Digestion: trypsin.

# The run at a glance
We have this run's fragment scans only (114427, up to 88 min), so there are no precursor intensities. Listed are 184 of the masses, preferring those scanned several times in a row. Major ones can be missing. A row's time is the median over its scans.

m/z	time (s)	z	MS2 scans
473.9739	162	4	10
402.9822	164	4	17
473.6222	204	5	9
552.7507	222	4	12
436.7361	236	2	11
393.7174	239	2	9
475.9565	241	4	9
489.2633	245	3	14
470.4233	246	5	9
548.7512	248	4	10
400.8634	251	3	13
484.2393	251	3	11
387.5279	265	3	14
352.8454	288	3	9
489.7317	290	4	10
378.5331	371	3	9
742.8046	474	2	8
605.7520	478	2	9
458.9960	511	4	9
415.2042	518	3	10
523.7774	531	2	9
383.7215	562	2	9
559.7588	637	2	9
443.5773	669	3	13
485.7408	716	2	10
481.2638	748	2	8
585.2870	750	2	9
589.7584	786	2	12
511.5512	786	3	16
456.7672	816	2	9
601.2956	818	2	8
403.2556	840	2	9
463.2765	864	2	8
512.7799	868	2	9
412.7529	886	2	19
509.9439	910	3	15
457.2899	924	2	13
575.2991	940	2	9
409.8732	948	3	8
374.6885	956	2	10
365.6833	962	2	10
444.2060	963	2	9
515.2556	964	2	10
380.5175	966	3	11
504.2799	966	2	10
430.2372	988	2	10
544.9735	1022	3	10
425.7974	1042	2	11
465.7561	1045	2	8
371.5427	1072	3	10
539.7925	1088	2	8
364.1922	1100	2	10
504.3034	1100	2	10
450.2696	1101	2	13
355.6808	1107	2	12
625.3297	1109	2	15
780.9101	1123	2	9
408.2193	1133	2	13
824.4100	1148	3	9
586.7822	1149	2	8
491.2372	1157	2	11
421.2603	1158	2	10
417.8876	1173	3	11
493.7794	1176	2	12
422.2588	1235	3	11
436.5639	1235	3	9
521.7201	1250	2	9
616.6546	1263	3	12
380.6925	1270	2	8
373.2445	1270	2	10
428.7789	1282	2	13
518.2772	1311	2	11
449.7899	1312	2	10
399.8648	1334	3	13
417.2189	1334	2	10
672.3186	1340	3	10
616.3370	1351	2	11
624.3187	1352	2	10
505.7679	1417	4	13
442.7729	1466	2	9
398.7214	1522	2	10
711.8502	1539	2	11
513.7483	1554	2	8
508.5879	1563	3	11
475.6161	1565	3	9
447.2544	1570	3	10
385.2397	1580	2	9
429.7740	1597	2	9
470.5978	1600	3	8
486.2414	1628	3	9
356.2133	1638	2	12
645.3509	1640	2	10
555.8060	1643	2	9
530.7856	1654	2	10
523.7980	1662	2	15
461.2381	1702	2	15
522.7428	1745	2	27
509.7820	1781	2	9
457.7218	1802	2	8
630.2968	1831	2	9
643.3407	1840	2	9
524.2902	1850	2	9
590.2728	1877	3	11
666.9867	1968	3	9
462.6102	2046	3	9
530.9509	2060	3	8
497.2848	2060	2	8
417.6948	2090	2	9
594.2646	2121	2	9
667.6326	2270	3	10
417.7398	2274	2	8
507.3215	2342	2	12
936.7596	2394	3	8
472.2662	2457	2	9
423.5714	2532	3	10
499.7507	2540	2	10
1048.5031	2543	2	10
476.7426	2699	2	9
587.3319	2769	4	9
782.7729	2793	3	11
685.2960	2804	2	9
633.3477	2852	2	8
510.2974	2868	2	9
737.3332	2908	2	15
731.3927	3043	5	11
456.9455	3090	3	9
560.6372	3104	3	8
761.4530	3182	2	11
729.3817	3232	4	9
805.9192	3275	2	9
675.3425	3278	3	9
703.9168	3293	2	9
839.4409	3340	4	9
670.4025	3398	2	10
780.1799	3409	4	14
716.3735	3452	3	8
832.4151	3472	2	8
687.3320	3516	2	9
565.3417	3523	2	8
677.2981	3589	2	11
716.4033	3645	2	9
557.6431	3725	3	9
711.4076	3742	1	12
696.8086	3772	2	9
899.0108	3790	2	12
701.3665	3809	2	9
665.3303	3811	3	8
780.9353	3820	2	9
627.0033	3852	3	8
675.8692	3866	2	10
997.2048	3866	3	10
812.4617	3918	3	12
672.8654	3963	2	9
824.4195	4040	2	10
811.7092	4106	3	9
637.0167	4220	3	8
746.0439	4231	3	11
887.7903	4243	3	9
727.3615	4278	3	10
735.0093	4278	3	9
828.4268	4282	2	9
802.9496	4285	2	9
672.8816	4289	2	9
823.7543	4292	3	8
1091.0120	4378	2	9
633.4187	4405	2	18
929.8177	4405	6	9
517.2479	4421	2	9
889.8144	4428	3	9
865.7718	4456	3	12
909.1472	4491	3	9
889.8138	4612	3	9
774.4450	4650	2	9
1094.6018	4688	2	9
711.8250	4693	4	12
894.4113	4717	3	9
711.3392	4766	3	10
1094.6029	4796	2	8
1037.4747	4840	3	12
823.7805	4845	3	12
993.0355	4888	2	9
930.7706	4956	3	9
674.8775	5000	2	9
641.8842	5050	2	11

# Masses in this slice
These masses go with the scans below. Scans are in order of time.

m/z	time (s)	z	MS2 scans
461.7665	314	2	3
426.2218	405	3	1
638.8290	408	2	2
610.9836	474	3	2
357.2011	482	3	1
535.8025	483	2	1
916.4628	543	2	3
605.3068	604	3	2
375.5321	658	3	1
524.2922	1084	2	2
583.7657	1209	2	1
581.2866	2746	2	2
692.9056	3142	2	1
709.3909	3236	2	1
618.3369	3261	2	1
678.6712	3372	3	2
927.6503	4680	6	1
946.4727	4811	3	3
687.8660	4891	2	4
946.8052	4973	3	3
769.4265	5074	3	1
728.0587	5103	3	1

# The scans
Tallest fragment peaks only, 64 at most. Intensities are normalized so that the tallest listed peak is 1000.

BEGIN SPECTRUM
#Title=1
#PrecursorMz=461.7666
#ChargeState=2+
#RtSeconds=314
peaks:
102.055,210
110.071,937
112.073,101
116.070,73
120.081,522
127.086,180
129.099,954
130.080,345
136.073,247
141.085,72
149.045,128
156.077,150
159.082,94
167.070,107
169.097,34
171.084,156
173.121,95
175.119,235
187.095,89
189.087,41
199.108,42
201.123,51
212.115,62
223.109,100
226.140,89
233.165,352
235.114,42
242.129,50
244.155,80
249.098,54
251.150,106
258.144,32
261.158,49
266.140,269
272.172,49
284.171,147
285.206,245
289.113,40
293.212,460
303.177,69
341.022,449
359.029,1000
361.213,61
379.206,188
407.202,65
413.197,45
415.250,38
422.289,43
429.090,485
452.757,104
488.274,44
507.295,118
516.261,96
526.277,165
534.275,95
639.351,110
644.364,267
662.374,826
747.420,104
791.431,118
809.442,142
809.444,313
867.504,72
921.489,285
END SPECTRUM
Matched peaks: none
Putative peptide: none found

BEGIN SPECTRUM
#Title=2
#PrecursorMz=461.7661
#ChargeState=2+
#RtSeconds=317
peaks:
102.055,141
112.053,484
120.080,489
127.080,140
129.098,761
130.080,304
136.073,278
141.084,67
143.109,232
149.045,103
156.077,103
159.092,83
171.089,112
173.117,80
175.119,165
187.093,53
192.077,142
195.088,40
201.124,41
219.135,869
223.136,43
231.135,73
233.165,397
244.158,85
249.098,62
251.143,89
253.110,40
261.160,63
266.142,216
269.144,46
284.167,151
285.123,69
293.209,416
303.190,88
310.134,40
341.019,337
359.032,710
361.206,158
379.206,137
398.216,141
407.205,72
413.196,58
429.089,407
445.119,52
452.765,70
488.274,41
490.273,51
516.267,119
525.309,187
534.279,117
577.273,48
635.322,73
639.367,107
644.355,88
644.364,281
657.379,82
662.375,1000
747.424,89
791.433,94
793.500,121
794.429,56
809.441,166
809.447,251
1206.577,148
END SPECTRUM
Matched peaks: 284.167 = y2 +HK, 525.309 = y4 +QL, 662.375 = y5 +H, 809.441 = y6 +F, 261.160 = b2 +LF, 398.216 = b3 +H, 639.367 = b5 +QL, 233.165 = a2, 452.765 = precursor-H2O++, 379.206 = internal-HQL, 413.196 = internal-FHQ, 516.267 = internal-HQLH, 120.080 = imm. F
Putative peptide: LFHQLHK
Assignment confidence: high

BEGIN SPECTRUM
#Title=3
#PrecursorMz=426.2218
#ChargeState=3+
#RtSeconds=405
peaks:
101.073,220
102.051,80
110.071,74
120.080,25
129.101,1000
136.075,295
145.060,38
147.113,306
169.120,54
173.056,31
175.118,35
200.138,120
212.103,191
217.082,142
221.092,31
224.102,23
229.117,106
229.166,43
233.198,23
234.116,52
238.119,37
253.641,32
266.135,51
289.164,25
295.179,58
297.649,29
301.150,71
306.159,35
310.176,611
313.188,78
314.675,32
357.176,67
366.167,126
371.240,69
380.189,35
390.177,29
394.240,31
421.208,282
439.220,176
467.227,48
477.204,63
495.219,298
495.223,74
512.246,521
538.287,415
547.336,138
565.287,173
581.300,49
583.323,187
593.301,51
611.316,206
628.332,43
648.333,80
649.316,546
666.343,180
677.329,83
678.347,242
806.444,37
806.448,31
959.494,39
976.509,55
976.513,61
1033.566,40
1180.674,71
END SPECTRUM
Matched peaks: 147.113 = y1 +K, 310.176 = y2 +Y, 439.220 = y3 +E, 538.287 = y4 +V, 666.343 = y5 +Q, 976.509 = y8 +PNV, 173.056 = b2 +DG, 301.150 = b3 +K, 512.246 = b5 +PN, 611.316 = b6 +V, 306.159 = b6++, 129.101 = y1-H2O, 421.208 = y3-H2O, 648.333 = y5-H2O, 649.316 = y5-NH3, 380.189 = b4-H2O, 495.219 = b5-NH3, 593.301 = b6-H2O, 297.649 = b6-NH3++, 145.060 = a2, 583.323 = a6, 212.103 = internal-PN, 229.117 = internal-VE, 357.176 = internal-QVE, 136.075 = imm. Y
Putative peptide: DGKPNVQVEYK
Assignment confidence: very high

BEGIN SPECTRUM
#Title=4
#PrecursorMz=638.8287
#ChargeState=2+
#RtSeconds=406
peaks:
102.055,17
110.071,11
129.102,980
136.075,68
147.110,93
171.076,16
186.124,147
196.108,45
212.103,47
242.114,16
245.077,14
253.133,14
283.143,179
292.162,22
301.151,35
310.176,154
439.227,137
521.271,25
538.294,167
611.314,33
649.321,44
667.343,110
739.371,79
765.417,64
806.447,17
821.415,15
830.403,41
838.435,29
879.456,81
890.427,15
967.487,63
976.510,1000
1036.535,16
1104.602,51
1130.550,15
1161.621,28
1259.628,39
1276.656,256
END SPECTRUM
Same neutral mass as scan 3, at another charge and at about the same time. Recurring here: scan 3's b3, b6, y2, y4 and y8.
Matched peaks: 310.176 = y2 +YK, 538.294 = y4 +VE, 765.417 = y6 +VQ, 879.456 = y7 +N, 976.510 = y8 +P, 1104.602 = y9 +K, 1161.621 = y10 +G, 301.151 = b3 +DGK, 611.314 = b6 +PNV, 739.371 = b7 +Q, 838.435 = b8 +V, 967.487 = b9 +E, 1130.550 = b10 +Y, 129.102 = y1-H2O, 649.321 = y5-NH3, 283.143 = b3-H2O, 821.415 = b8-NH3, 1276.656 = precursor, 186.124 = internal-GK, 212.103 = internal-PN, 439.227 = internal-PNVQ, 667.343 = internal-PNVQVE, 102.055 = imm. E, 136.075 = imm. Y
Putative peptide: DGKPNVQVEYK
Assignment confidence: very high

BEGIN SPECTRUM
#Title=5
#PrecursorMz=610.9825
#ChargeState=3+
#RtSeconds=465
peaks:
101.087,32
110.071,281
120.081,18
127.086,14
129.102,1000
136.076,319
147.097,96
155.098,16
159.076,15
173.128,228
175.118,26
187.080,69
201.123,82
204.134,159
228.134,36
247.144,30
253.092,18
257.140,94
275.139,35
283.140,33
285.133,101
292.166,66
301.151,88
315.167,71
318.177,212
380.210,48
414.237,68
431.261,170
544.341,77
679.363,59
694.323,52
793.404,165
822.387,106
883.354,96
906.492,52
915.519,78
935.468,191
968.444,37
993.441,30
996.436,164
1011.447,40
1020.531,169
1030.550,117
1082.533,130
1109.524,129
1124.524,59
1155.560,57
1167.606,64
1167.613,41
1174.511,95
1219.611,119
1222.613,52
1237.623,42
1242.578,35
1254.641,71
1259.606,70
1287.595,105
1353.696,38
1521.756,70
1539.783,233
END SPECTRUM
Matched peaks: 204.134 = y2 +GK, 318.177 = y3 +N, 431.261 = y4 +I, 544.341 = y5 +I, 915.519 = y9, 1030.550 = y10 +D, 1167.613 = y11 +H, 1254.641 = y12 +S, 1539.783 = y15 +GEV, 292.166 = b2 +YK, 1174.511 = b11, 1287.595 = b12 +L, 129.102 = y1-H2O, 301.151 = y3-NH3, 414.237 = y4-NH3, 1237.623 = y12-NH3, 1521.756 = y15-H2O, 275.139 = b2-NH3, 1259.606 = a12, 315.167 = internal-KGE, 110.071 = imm. H, 136.076 = imm. Y
Putative peptide: YKGEVSHDGSNLIINGK
Assignment confidence: very high

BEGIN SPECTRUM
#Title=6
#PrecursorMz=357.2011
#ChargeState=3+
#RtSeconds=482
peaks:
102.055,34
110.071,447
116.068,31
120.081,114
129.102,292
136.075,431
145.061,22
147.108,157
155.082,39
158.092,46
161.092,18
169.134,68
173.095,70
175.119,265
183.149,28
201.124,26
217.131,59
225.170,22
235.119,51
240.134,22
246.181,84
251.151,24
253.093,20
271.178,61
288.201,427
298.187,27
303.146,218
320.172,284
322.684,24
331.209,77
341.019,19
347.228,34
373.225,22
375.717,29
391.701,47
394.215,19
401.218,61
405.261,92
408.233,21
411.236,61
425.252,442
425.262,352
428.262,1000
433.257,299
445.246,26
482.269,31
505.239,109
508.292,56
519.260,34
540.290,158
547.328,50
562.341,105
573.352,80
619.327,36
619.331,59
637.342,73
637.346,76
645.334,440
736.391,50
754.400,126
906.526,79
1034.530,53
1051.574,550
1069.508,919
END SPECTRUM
Matched peaks: 175.119 = y1 +R, 288.201 = y2 +L, 425.262 = y3 +H, 540.290 = y4 +D, 637.342 = y5 +P, 375.717 = y6++ +L, 906.526 = y7 +R, 320.172 = b2 +YR, 433.257 = b3 +L, 217.131 = b3++, 645.334 = b5 +PD, 391.701 = b6++ +H, 158.092 = y1-NH3, 271.178 = y2-NH3, 408.233 = y3-NH3, 619.331 = y5-H2O, 303.146 = b2-NH3, 405.261 = a3, 251.151 = internal-HL, 253.093 = internal-DH, 482.269 = internal-RLPD, 110.071 = imm. H, 136.075 = imm. Y
Putative peptide: YRLPDHLR
Assignment confidence: very high

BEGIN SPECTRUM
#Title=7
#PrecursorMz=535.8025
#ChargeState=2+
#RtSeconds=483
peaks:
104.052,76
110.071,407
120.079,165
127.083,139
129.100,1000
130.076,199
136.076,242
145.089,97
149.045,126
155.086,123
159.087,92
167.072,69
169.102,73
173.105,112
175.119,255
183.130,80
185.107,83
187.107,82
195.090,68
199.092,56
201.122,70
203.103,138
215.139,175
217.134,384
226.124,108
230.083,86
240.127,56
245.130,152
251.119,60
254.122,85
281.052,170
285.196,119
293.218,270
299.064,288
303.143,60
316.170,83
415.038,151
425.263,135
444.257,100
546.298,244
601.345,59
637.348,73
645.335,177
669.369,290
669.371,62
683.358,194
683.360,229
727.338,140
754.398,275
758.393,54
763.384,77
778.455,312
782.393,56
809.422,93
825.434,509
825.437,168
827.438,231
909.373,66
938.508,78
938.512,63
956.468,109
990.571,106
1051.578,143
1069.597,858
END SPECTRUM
Matched peaks: 175.119 = y1 +R, 425.263 = y3 +HL, 637.348 = y5 +PD, 645.335 = b5, 782.393 = b6 +H, 303.143 = b2-NH3, 754.398 = a6, 1069.597 = precursor, 110.071 = imm. H, 136.076 = imm. Y
Putative peptide: YRLPDHLR isolated at M+1
Assignment confidence: low

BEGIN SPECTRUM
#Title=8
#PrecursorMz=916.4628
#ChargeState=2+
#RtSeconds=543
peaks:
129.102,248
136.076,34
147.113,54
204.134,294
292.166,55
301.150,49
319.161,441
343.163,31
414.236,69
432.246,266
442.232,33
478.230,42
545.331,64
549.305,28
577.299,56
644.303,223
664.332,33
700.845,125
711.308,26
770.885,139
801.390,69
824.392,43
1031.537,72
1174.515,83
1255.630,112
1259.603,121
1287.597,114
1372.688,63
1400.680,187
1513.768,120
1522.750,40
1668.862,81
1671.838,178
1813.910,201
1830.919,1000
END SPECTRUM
Compared with scan 5, the neutral mass is about 0.99 Da heavier. The peaks in common include that scan's b2, b11, b12 and y2. Moved by the same mass: that scan's y3 to 319.161, y4 to 432.246, y5 to 545.331, y10 to 1031.537, y12 to 1255.630.
Matched peaks: 147.113 = y1 +K, 204.134 = y2 +G, 319.161 = y3 +N[+0.9840], 432.246 = y4 +I, 545.331 = y5 +I, 1031.537 = y10, 1255.630 = y12 +SH, 770.885 = y15++ +GEV, 1668.862 = y16 +K, 292.166 = b2 +YK, 478.230 = b4 +GE, 577.299 = b5 +V, 664.332 = b6 +S, 801.390 = b7 +H, 1174.515 = b11, 1287.597 = b12 +L, 644.303 = b12++, 1400.680 = b13 +I, 700.845 = b13++, 1513.768 = b14 +I, 129.102 = y1-H2O, 301.150 = y3-H2O, 414.236 = y4-H2O, 1522.750 = y15-H2O, 549.305 = a5, 1259.603 = a12, 1372.688 = a13, 136.076 = imm. Y
Putative peptide: YKGEVSHDGSNLIIN[+0.9840]GK
Assignment confidence: very high

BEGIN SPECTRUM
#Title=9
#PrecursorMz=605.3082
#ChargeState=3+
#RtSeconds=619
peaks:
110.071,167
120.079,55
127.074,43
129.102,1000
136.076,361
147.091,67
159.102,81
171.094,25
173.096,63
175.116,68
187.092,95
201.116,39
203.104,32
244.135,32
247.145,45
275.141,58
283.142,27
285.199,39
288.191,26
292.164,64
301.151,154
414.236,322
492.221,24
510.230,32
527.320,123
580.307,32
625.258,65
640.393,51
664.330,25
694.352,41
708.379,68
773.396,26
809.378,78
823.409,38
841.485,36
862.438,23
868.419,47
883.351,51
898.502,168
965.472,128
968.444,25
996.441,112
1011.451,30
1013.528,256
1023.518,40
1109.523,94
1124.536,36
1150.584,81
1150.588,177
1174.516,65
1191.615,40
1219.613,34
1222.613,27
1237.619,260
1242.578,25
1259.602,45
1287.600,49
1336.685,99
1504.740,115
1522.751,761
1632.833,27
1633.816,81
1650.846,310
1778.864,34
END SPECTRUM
Compared with scan 5, the neutral mass is about 17.02 Da lighter. Recurring here: scan 5's b2, b11 and b12. Moved by the same mass: that scan's y3 to 301.151, y4 to 414.236, y5 to 527.320, y9 to 898.502, y10 to 1013.528.
Matched peaks: 301.151 = y3 +N[-17.0265]GK, 414.236 = y4 +I, 527.320 = y5 +I, 841.485 = y8 +SNL, 898.502 = y9 +G, 1013.528 = y10 +D, 1150.584 = y11 +H, 1237.619 = y12 +S, 1336.685 = y13 +V, 1522.751 = y15 +GE, 1650.846 = y16 +K, 292.164 = b2 +YK, 664.330 = b6, 1174.516 = b11, 1287.600 = b12 +L, 129.102 = y1-H2O, 283.142 = y3-H2O, 1219.613 = y12-H2O, 1504.740 = y15-H2O, 1632.833 = y16-H2O, 1633.816 = y16-NH3, 275.141 = b2-NH3, 1259.602 = a12, 110.071 = imm. H, 136.076 = imm. Y
Putative peptide: YKGEVSHDGSNLIIN[-17.0265]GK
Assignment confidence: moderate

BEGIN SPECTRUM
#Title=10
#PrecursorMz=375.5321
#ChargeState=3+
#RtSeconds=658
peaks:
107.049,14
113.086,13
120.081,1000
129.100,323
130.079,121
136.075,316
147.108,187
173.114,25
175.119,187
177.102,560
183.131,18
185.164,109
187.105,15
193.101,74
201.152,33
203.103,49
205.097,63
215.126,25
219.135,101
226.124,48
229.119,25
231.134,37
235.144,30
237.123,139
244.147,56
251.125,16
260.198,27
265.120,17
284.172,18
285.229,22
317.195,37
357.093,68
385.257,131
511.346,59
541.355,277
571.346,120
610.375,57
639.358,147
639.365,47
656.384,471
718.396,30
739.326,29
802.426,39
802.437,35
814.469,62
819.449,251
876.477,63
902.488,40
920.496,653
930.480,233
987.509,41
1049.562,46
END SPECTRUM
Matched peaks: 175.119 = y1 +R, 385.257 = y3 +PL, 541.355 = y4 +R, 656.384 = y5 +N[+0.9840], 819.449 = y6 +Y, 920.496 = y7 +T, 205.097 = b2 +GF, 639.358 = y5-NH3, 802.426 = y6-NH3, 902.488 = y7-H2O, 1049.562 = y8-H2O, 177.102 = a2, 237.123 = internal-TY-CO, 265.120 = internal-TY, 120.081 = imm. F, 136.075 = imm. Y
Putative peptide: GFTYN[+0.9840]RPLR
Assignment confidence: very high

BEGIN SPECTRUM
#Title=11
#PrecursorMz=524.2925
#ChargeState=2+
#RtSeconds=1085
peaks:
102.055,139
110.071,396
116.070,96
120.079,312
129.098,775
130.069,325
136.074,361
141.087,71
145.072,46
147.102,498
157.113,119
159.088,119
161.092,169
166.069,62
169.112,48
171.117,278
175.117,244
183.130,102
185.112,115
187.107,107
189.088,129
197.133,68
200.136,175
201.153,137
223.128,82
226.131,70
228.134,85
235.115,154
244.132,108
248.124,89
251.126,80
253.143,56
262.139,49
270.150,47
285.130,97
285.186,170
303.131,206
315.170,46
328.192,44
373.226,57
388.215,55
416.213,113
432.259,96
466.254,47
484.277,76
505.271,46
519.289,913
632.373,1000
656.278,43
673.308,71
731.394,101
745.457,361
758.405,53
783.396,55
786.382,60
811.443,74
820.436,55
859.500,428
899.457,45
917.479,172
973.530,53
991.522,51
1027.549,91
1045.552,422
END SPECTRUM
Matched peaks: 175.117 = y1 +R, 432.259 = y4 +SGL, 519.289 = y5 +S, 632.373 = y6 +I, 745.457 = y7 +L, 373.226 = y7++, 859.500 = y8 +N, 189.088 = b2 +TS, 303.131 = b3 +N, 416.213 = b4 +L, 161.092 = a2
Putative peptide: TSNLISSGLR
Assignment confidence: very high

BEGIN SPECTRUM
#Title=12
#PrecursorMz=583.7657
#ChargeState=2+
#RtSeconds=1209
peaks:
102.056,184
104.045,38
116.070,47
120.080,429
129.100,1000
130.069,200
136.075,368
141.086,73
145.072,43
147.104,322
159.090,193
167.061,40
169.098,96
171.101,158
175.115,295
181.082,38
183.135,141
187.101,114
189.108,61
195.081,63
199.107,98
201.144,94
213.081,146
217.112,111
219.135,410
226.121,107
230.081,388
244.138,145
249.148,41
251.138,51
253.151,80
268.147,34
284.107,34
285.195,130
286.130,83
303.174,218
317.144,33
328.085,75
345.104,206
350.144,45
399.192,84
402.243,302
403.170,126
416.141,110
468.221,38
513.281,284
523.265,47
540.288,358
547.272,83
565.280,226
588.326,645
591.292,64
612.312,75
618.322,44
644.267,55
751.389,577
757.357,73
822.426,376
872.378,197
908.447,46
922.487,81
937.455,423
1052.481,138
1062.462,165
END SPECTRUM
Matched peaks: 303.174 = y3 +AGR, 402.243 = y4 +V, 588.326 = y5 +W, 751.389 = y6 +Y, 822.426 = y7 +A, 937.455 = y8 +D, 1052.481 = y9 +D, 345.104 = b3 +NDD, 416.141 = b4 +A, 136.075 = imm. Y, 159.090 = imm. W
Putative peptide: NDDAYWVAGR
Assignment confidence: very high

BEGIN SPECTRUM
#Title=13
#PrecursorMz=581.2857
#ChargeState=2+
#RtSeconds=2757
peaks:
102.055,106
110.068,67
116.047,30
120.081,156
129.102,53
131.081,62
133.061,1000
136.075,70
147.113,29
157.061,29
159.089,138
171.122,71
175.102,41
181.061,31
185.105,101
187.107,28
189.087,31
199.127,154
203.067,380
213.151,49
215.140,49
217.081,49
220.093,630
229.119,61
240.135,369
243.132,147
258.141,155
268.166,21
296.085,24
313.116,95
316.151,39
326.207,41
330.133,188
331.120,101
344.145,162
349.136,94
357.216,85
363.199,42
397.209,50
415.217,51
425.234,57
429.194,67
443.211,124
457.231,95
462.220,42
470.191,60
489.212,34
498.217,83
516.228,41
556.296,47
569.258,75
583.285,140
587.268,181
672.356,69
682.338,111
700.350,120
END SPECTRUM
Matched peaks: 133.061 = y1 +N, 220.093 = y2 +S, 349.136 = y3 +E, 462.220 = y4 +I, 357.216 = b4, 587.268 = b6 +DD, 700.350 = b7 +I, 203.067 = y2-NH3, 240.135 = b3-H2O, 569.258 = b6-H2O, 682.338 = b7-H2O, 131.081 = a2, 672.356 = a7, 187.107 = internal-SV, 189.087 = internal-ES-CO, 217.081 = internal-ES, 229.119 = internal-DI, 344.145 = internal-DDI, 443.211 = internal-VDDI, 457.231 = internal-DDII, 102.055 = imm. E
Putative peptide: ASVVDDIIESN
Assignment confidence: very high

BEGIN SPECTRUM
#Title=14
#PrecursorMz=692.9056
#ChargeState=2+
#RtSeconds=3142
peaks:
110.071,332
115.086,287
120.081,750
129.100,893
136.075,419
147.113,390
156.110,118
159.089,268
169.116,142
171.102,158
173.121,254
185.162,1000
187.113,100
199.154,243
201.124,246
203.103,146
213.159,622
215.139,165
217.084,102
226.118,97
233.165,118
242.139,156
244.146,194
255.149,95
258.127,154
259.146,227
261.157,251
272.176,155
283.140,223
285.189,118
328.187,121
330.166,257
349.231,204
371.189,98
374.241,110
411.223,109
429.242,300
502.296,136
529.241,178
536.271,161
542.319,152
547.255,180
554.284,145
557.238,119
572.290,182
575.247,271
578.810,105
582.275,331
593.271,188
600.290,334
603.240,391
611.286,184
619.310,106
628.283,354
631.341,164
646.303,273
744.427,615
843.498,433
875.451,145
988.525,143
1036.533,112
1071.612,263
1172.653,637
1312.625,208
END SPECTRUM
Matched peaks: 147.113 = y1 +K, 261.157 = y2 +N, 374.241 = y3 +I, 502.296 = y4 +Q, 631.341 = y5 +E, 744.427 = y6 +L, 843.498 = y7 +V, 1071.612 = y9 +DL, 1172.653 = y10 +T, 213.159 = b2 +VL, 429.242 = b4 +TD, 542.319 = b5 +L, 411.223 = b4-H2O, 185.162 = a2, 328.187 = internal-DLV, 330.166 = internal-LTD
Putative peptide: VLTDLVLEQINK
Assignment confidence: very high

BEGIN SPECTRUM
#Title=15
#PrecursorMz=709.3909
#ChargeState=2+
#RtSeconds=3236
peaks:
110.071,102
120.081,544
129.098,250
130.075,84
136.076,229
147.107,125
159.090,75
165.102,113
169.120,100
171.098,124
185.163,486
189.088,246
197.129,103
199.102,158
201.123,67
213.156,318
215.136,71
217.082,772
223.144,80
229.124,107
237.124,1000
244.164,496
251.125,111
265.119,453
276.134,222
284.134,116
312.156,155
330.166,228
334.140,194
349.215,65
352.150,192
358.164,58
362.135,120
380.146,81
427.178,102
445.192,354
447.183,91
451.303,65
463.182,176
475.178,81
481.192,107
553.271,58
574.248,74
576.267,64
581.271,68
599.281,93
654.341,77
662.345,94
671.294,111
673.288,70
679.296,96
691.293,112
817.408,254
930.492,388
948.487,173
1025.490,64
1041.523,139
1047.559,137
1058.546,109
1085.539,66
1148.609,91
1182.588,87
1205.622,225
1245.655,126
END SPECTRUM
Matched peaks: 244.164 = y2 +PK, 654.341 = y6, 817.408 = y7 +Y, 930.492 = y8 +L, 1058.546 = y9 +Q, 1205.622 = y10 +F, 213.156 = b2 +IV, 1041.523 = y9-NH3, 185.163 = a2, 475.178 = internal-YN[-17.0265]DV, 120.081 = imm. F, 136.076 = imm. Y
Putative peptide: IVFQLYN[-17.0265]DVVPK
Assignment confidence: moderate

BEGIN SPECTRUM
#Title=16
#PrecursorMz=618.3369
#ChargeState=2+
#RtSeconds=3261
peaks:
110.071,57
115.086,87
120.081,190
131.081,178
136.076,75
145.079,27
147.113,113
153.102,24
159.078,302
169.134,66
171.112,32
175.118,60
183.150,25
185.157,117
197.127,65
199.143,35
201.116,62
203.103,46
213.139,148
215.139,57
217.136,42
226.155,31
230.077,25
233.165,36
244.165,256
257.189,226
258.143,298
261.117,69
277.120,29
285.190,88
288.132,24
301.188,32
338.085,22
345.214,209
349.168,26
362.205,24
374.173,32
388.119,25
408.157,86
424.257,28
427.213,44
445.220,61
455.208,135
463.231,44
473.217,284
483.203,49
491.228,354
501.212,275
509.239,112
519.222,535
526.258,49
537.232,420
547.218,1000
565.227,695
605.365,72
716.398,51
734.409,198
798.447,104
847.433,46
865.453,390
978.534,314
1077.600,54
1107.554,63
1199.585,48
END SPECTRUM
Matched peaks: 147.113 = y1 +K, 244.165 = y2 +P, 345.214 = y3 +T, 605.365 = y5 +FI, 734.409 = y6 +E, 865.453 = y7 +M, 978.534 = y8 +L, 1077.600 = y9 +V, 159.078 = b2 +SA, 258.143 = b3 +V, 226.155 = y2-H2O, 716.398 = y6-H2O, 847.433 = y7-H2O, 131.081 = a2, 362.205 = internal-FIT, 374.173 = internal-LME, 408.157 = internal-MEF, 120.081 = imm. F
Putative peptide: SAVLMEFITPK
Assignment confidence: very high

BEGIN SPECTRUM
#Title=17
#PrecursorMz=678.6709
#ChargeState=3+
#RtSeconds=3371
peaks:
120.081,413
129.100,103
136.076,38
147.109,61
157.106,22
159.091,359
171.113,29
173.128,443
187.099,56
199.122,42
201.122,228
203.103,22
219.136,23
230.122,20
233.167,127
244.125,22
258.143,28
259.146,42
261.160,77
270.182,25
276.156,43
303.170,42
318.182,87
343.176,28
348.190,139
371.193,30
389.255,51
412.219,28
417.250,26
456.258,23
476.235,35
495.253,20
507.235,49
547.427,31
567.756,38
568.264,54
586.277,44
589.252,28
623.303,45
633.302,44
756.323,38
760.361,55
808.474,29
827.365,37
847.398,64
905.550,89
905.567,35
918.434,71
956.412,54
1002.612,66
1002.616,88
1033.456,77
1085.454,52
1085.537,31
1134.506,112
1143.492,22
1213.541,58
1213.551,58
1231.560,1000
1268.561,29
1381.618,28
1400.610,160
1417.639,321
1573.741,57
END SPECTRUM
Matched peaks: 276.156 = y2 +EK, 203.103 = y3++ +E, 476.235 = y4 +A, 623.303 = y5 +F, 760.361 = y6 +H, 847.398 = y7 +S, 918.434 = y8 +A, 1033.456 = y9 +D, 1134.506 = y10 +T, 567.756 = y10++, 1231.560 = y11 +P, 1417.639 = y12 +W, 1573.741 = y14 +GV, 201.122 = b2 +SI, 348.190 = b3 +F, 258.143 = y2-H2O, 1213.551 = y11-H2O, 1400.610 = y12-NH3, 173.128 = a2, 171.113 = internal-LG, 233.167 = internal-IF-CO, 261.160 = internal-IF, 270.182 = internal-LGV, 318.182 = internal-FLG, 343.176 = internal-GVW, 417.250 = internal-FLGV, 456.258 = internal-LGVW, 120.081 = imm. F, 159.091 = imm. W, 568.264 = y10++ 13C
Putative peptide: SIFLGVWPTDASHFAEEK
Assignment confidence: very high

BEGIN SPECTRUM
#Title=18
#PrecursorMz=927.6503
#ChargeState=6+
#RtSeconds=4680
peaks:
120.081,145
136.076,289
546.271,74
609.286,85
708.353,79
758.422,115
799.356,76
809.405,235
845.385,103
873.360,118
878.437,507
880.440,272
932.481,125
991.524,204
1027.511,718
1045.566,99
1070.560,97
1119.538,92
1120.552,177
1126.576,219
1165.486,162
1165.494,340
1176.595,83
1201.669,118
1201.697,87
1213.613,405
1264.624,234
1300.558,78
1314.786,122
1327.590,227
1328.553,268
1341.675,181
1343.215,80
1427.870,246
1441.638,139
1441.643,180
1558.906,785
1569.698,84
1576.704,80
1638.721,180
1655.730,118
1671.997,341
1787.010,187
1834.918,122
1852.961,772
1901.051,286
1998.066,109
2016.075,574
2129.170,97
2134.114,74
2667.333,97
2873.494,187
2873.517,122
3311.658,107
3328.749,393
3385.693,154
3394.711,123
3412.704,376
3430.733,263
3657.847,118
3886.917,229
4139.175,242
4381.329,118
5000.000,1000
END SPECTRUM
Matched peaks: none
Putative peptide: none found

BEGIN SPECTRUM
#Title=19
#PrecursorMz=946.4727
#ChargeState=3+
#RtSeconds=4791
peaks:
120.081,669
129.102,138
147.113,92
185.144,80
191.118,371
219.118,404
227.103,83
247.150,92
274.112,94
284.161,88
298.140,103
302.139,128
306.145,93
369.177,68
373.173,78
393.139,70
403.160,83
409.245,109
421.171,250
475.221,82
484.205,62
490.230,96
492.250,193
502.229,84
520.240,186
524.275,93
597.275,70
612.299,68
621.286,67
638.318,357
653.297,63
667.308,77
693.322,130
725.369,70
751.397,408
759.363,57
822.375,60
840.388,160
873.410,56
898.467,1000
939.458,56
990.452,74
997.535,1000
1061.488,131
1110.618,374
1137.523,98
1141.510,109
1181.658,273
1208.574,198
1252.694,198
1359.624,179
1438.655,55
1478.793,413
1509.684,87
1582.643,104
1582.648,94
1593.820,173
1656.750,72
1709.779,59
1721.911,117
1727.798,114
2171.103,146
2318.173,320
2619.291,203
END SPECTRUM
Matched peaks: 147.113 = y1 +K, 409.245 = y3 +YV, 524.275 = y4 +D, 638.318 = y5 +N, 751.397 = y6 +I, 898.467 = y7 +F, 997.535 = y8 +V, 1110.618 = y9 +I, 1181.658 = y10 +A, 1252.694 = y11 +A, 1478.793 = y13 +PE, 1593.820 = y14 +D, 1721.911 = y15 +K, 2171.103 = y19, 2318.173 = y20 +F, 2619.291 = y23 +SDV, 306.145 = b3 +FAS, 421.171 = b4 +D, 520.240 = b5 +V, 667.308 = b6 +F, 1359.624 = b12, 1656.750 = b15 +PEA, 1727.798 = b16 +A, 129.102 = y1-H2O, 621.286 = y5-NH3, 403.160 = b4-H2O, 502.229 = b5-H2O, 1438.655 = b13-H2O, 1709.779 = b16-H2O, 191.118 = a2, 227.103 = internal-PE, 298.140 = internal-PEA, 369.177 = internal-PEAA, 373.173 = internal-ASDV, 393.139 = internal-NDY, 490.230 = internal-FIND, 120.081 = imm. F
Putative peptide: FASDVFSTNFKDPEAAIVFINDYVK
Assignment confidence: very high

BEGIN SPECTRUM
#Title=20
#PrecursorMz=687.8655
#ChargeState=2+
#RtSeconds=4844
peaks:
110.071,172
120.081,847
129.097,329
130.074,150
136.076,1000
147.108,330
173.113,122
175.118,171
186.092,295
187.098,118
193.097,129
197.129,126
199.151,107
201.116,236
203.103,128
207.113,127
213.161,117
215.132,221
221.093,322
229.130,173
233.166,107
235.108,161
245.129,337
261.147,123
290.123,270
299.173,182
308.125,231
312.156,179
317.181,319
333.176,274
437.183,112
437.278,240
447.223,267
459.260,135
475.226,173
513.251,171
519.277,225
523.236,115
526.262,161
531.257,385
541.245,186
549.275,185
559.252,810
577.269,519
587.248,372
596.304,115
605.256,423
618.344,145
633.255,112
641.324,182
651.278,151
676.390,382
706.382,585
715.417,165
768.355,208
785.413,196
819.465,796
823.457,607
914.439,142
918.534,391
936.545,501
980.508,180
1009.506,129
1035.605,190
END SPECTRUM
Matched peaks: none
Putative peptide: no reliable match

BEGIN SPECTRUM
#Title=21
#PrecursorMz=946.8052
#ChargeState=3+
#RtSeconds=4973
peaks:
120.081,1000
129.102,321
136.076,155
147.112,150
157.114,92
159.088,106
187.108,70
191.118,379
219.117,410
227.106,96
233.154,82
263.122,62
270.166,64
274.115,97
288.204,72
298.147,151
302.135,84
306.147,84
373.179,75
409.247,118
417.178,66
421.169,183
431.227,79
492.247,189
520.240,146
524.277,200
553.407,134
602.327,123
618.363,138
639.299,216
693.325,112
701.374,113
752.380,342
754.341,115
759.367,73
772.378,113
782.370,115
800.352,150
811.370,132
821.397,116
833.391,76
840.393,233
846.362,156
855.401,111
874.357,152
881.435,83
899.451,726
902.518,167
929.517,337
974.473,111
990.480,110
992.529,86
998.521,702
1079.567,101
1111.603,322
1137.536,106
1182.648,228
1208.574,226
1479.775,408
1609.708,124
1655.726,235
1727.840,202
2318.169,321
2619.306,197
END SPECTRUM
Compared with scan 19, the neutral mass is about 1.00 Da heavier. Shared peaks include that scan's b3, b4, b5, y1, y3 and y4. Shifted by that mass: scan 19's y5 to 639.299, y6 to 752.380, y7 to 899.451, y8 to 998.521, y9 to 1111.603.
Matched peaks: 147.112 = y1 +K, 409.247 = y3 +YV, 524.277 = y4 +D, 639.299 = y5 +N[+0.9840], 752.380 = y6 +I, 899.451 = y7 +F, 998.521 = y8 +V, 1111.603 = y9 +I, 1182.648 = y10 +A, 1479.775 = y13 +PEA, 219.117 = b2 +FA, 306.147 = b3 +S, 421.169 = b4 +D, 520.240 = b5 +V, 754.341 = b7 +FS, 855.401 = b8 +T, 129.102 = y1-H2O, 881.435 = y7-H2O, 191.118 = a2, 492.247 = a5, 302.135 = internal-SDV, 120.081 = imm. F, 136.076 = imm. Y
Putative peptide: FASDVFSTNFKDPEAAIVFIN[+0.9840]DYVK
Assignment confidence: very high

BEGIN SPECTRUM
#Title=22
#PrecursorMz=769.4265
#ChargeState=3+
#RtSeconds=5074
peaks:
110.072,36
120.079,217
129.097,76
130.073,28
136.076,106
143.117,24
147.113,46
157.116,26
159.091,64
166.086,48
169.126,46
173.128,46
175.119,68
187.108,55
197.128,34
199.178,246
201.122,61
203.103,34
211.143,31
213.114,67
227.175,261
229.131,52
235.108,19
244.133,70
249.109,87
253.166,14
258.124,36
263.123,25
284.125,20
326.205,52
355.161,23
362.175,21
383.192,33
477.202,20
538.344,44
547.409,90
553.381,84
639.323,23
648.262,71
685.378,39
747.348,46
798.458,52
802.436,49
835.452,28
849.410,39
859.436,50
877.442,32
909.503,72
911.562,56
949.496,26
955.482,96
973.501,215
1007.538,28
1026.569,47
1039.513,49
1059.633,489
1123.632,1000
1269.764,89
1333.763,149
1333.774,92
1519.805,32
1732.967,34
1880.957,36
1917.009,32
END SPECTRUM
Matched peaks: 175.119 = y1 +R, 538.344 = y4 +HII, 685.378 = y5 +M[+15.9949], 798.458 = y6 +L, 1026.569 = y8 +DL, 1123.632 = y9 +P, 1333.763 = y11 +PL, 227.175 = b2 +IL, 802.436 = b7, 973.501 = b9 +GN, 1059.633 = y9-CH4SO, 1269.764 = y11-CH4SO, 909.503 = b9-CH4SO, 955.482 = b9-H2O, 199.178 = a2, 173.128 = internal-VT-CO, 201.122 = internal-VT, 211.143 = internal-PL, 362.175 = internal-TM[+15.9949]L, 477.202 = internal-TM[+15.9949]LD, 110.072 = imm. H
Putative peptide: ILVTM[+15.9949]LDGNPLPDLLM[+15.9949]HIIR
Assignment confidence: very high

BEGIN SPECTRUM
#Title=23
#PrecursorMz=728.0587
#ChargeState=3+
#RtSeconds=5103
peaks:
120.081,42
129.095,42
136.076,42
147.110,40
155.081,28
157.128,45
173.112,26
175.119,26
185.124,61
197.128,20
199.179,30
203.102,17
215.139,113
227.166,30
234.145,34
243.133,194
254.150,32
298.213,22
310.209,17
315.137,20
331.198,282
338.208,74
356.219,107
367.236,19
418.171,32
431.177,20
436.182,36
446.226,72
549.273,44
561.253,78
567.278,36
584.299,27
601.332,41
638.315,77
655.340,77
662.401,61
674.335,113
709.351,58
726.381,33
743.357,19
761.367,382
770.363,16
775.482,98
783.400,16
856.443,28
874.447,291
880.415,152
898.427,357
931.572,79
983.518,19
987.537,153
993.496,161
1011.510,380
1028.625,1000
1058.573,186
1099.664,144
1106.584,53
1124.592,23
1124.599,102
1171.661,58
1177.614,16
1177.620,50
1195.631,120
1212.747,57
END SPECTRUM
Matched peaks: 147.110 = y1 +K, 234.145 = y2 +S, 331.198 = y3 +P, 446.226 = y4 +D, 561.253 = y5 +D, 674.335 = y6 +L, 761.367 = y7 +S, 874.447 = y8 +L, 987.537 = y9 +I, 1058.573 = y10 +A, 1171.661 = y11 +L, 584.299 = b6, 655.340 = b7 +A, 726.381 = b8 +A, 783.400 = b9 +G, 898.427 = b10 +D, 1011.510 = b11 +I, 1124.592 = b12 +L, 1195.631 = b13 +A, 743.357 = y7-H2O, 856.443 = y8-H2O, 567.278 = b6-NH3, 638.315 = b7-NH3, 709.351 = b8-NH3, 880.415 = b10-H2O, 993.496 = b11-H2O, 1106.584 = b12-H2O, 1177.620 = b13-H2O, 983.518 = a11, 155.081 = internal-PG, 197.128 = internal-TL-H2O, 215.139 = internal-TL, 298.213 = internal-ILA, 431.177 = internal-SLDD
Putative peptide: QPGSTLAAGDILAILSLDDPSK
Assignment confidence: very high
Probably co-isolated: ELLAPGVLFNLIR (2+, m/z 727.94): 175.119 = y1, 243.133 = b2, 356.219 = b3, 662.401 = y5, 775.482 = y6, 931.572 = y8, 1028.625 = y9, 1099.664 = y10, 1212.747 = y11

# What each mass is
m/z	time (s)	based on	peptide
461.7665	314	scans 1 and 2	LFHQLHK
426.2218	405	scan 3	DGKPNVQVEYK
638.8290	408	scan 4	DGKPNVQVEYK
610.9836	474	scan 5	YKGEVSHDGSNLIINGK
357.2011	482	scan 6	YRLPDHLR
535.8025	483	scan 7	YRLPDHLR isolated at M+1 (uncertain)
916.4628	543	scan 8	YKGEVSHDGSNLIIN[+0.9840]GK
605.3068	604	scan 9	YKGEVSHDGSNLIIN[-17.0265]GK (uncertain)
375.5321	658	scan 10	GFTYN[+0.9840]RPLR
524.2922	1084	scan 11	TSNLISSGLR
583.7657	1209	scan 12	NDDAYWVAGR
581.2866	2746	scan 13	ASVVDDIIESN
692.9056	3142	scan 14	VLTDLVLEQINK
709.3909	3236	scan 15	IVFQLYN[-17.0265]DVVPK (uncertain)
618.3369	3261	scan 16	SAVLMEFITPK
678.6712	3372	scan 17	SIFLGVWPTDASHFAEEK
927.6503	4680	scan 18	unknown
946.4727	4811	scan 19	FASDVFSTNFKDPEAAIVFINDYVK
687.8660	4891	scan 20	unknown
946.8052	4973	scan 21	FASDVFSTNFKDPEAAIVFIN[+0.9840]DYVK
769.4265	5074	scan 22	ILVTM[+15.9949]LDGNPLPDLLM[+15.9949]HIIR
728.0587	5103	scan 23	QPGSTLAAGDILAILSLDDPSK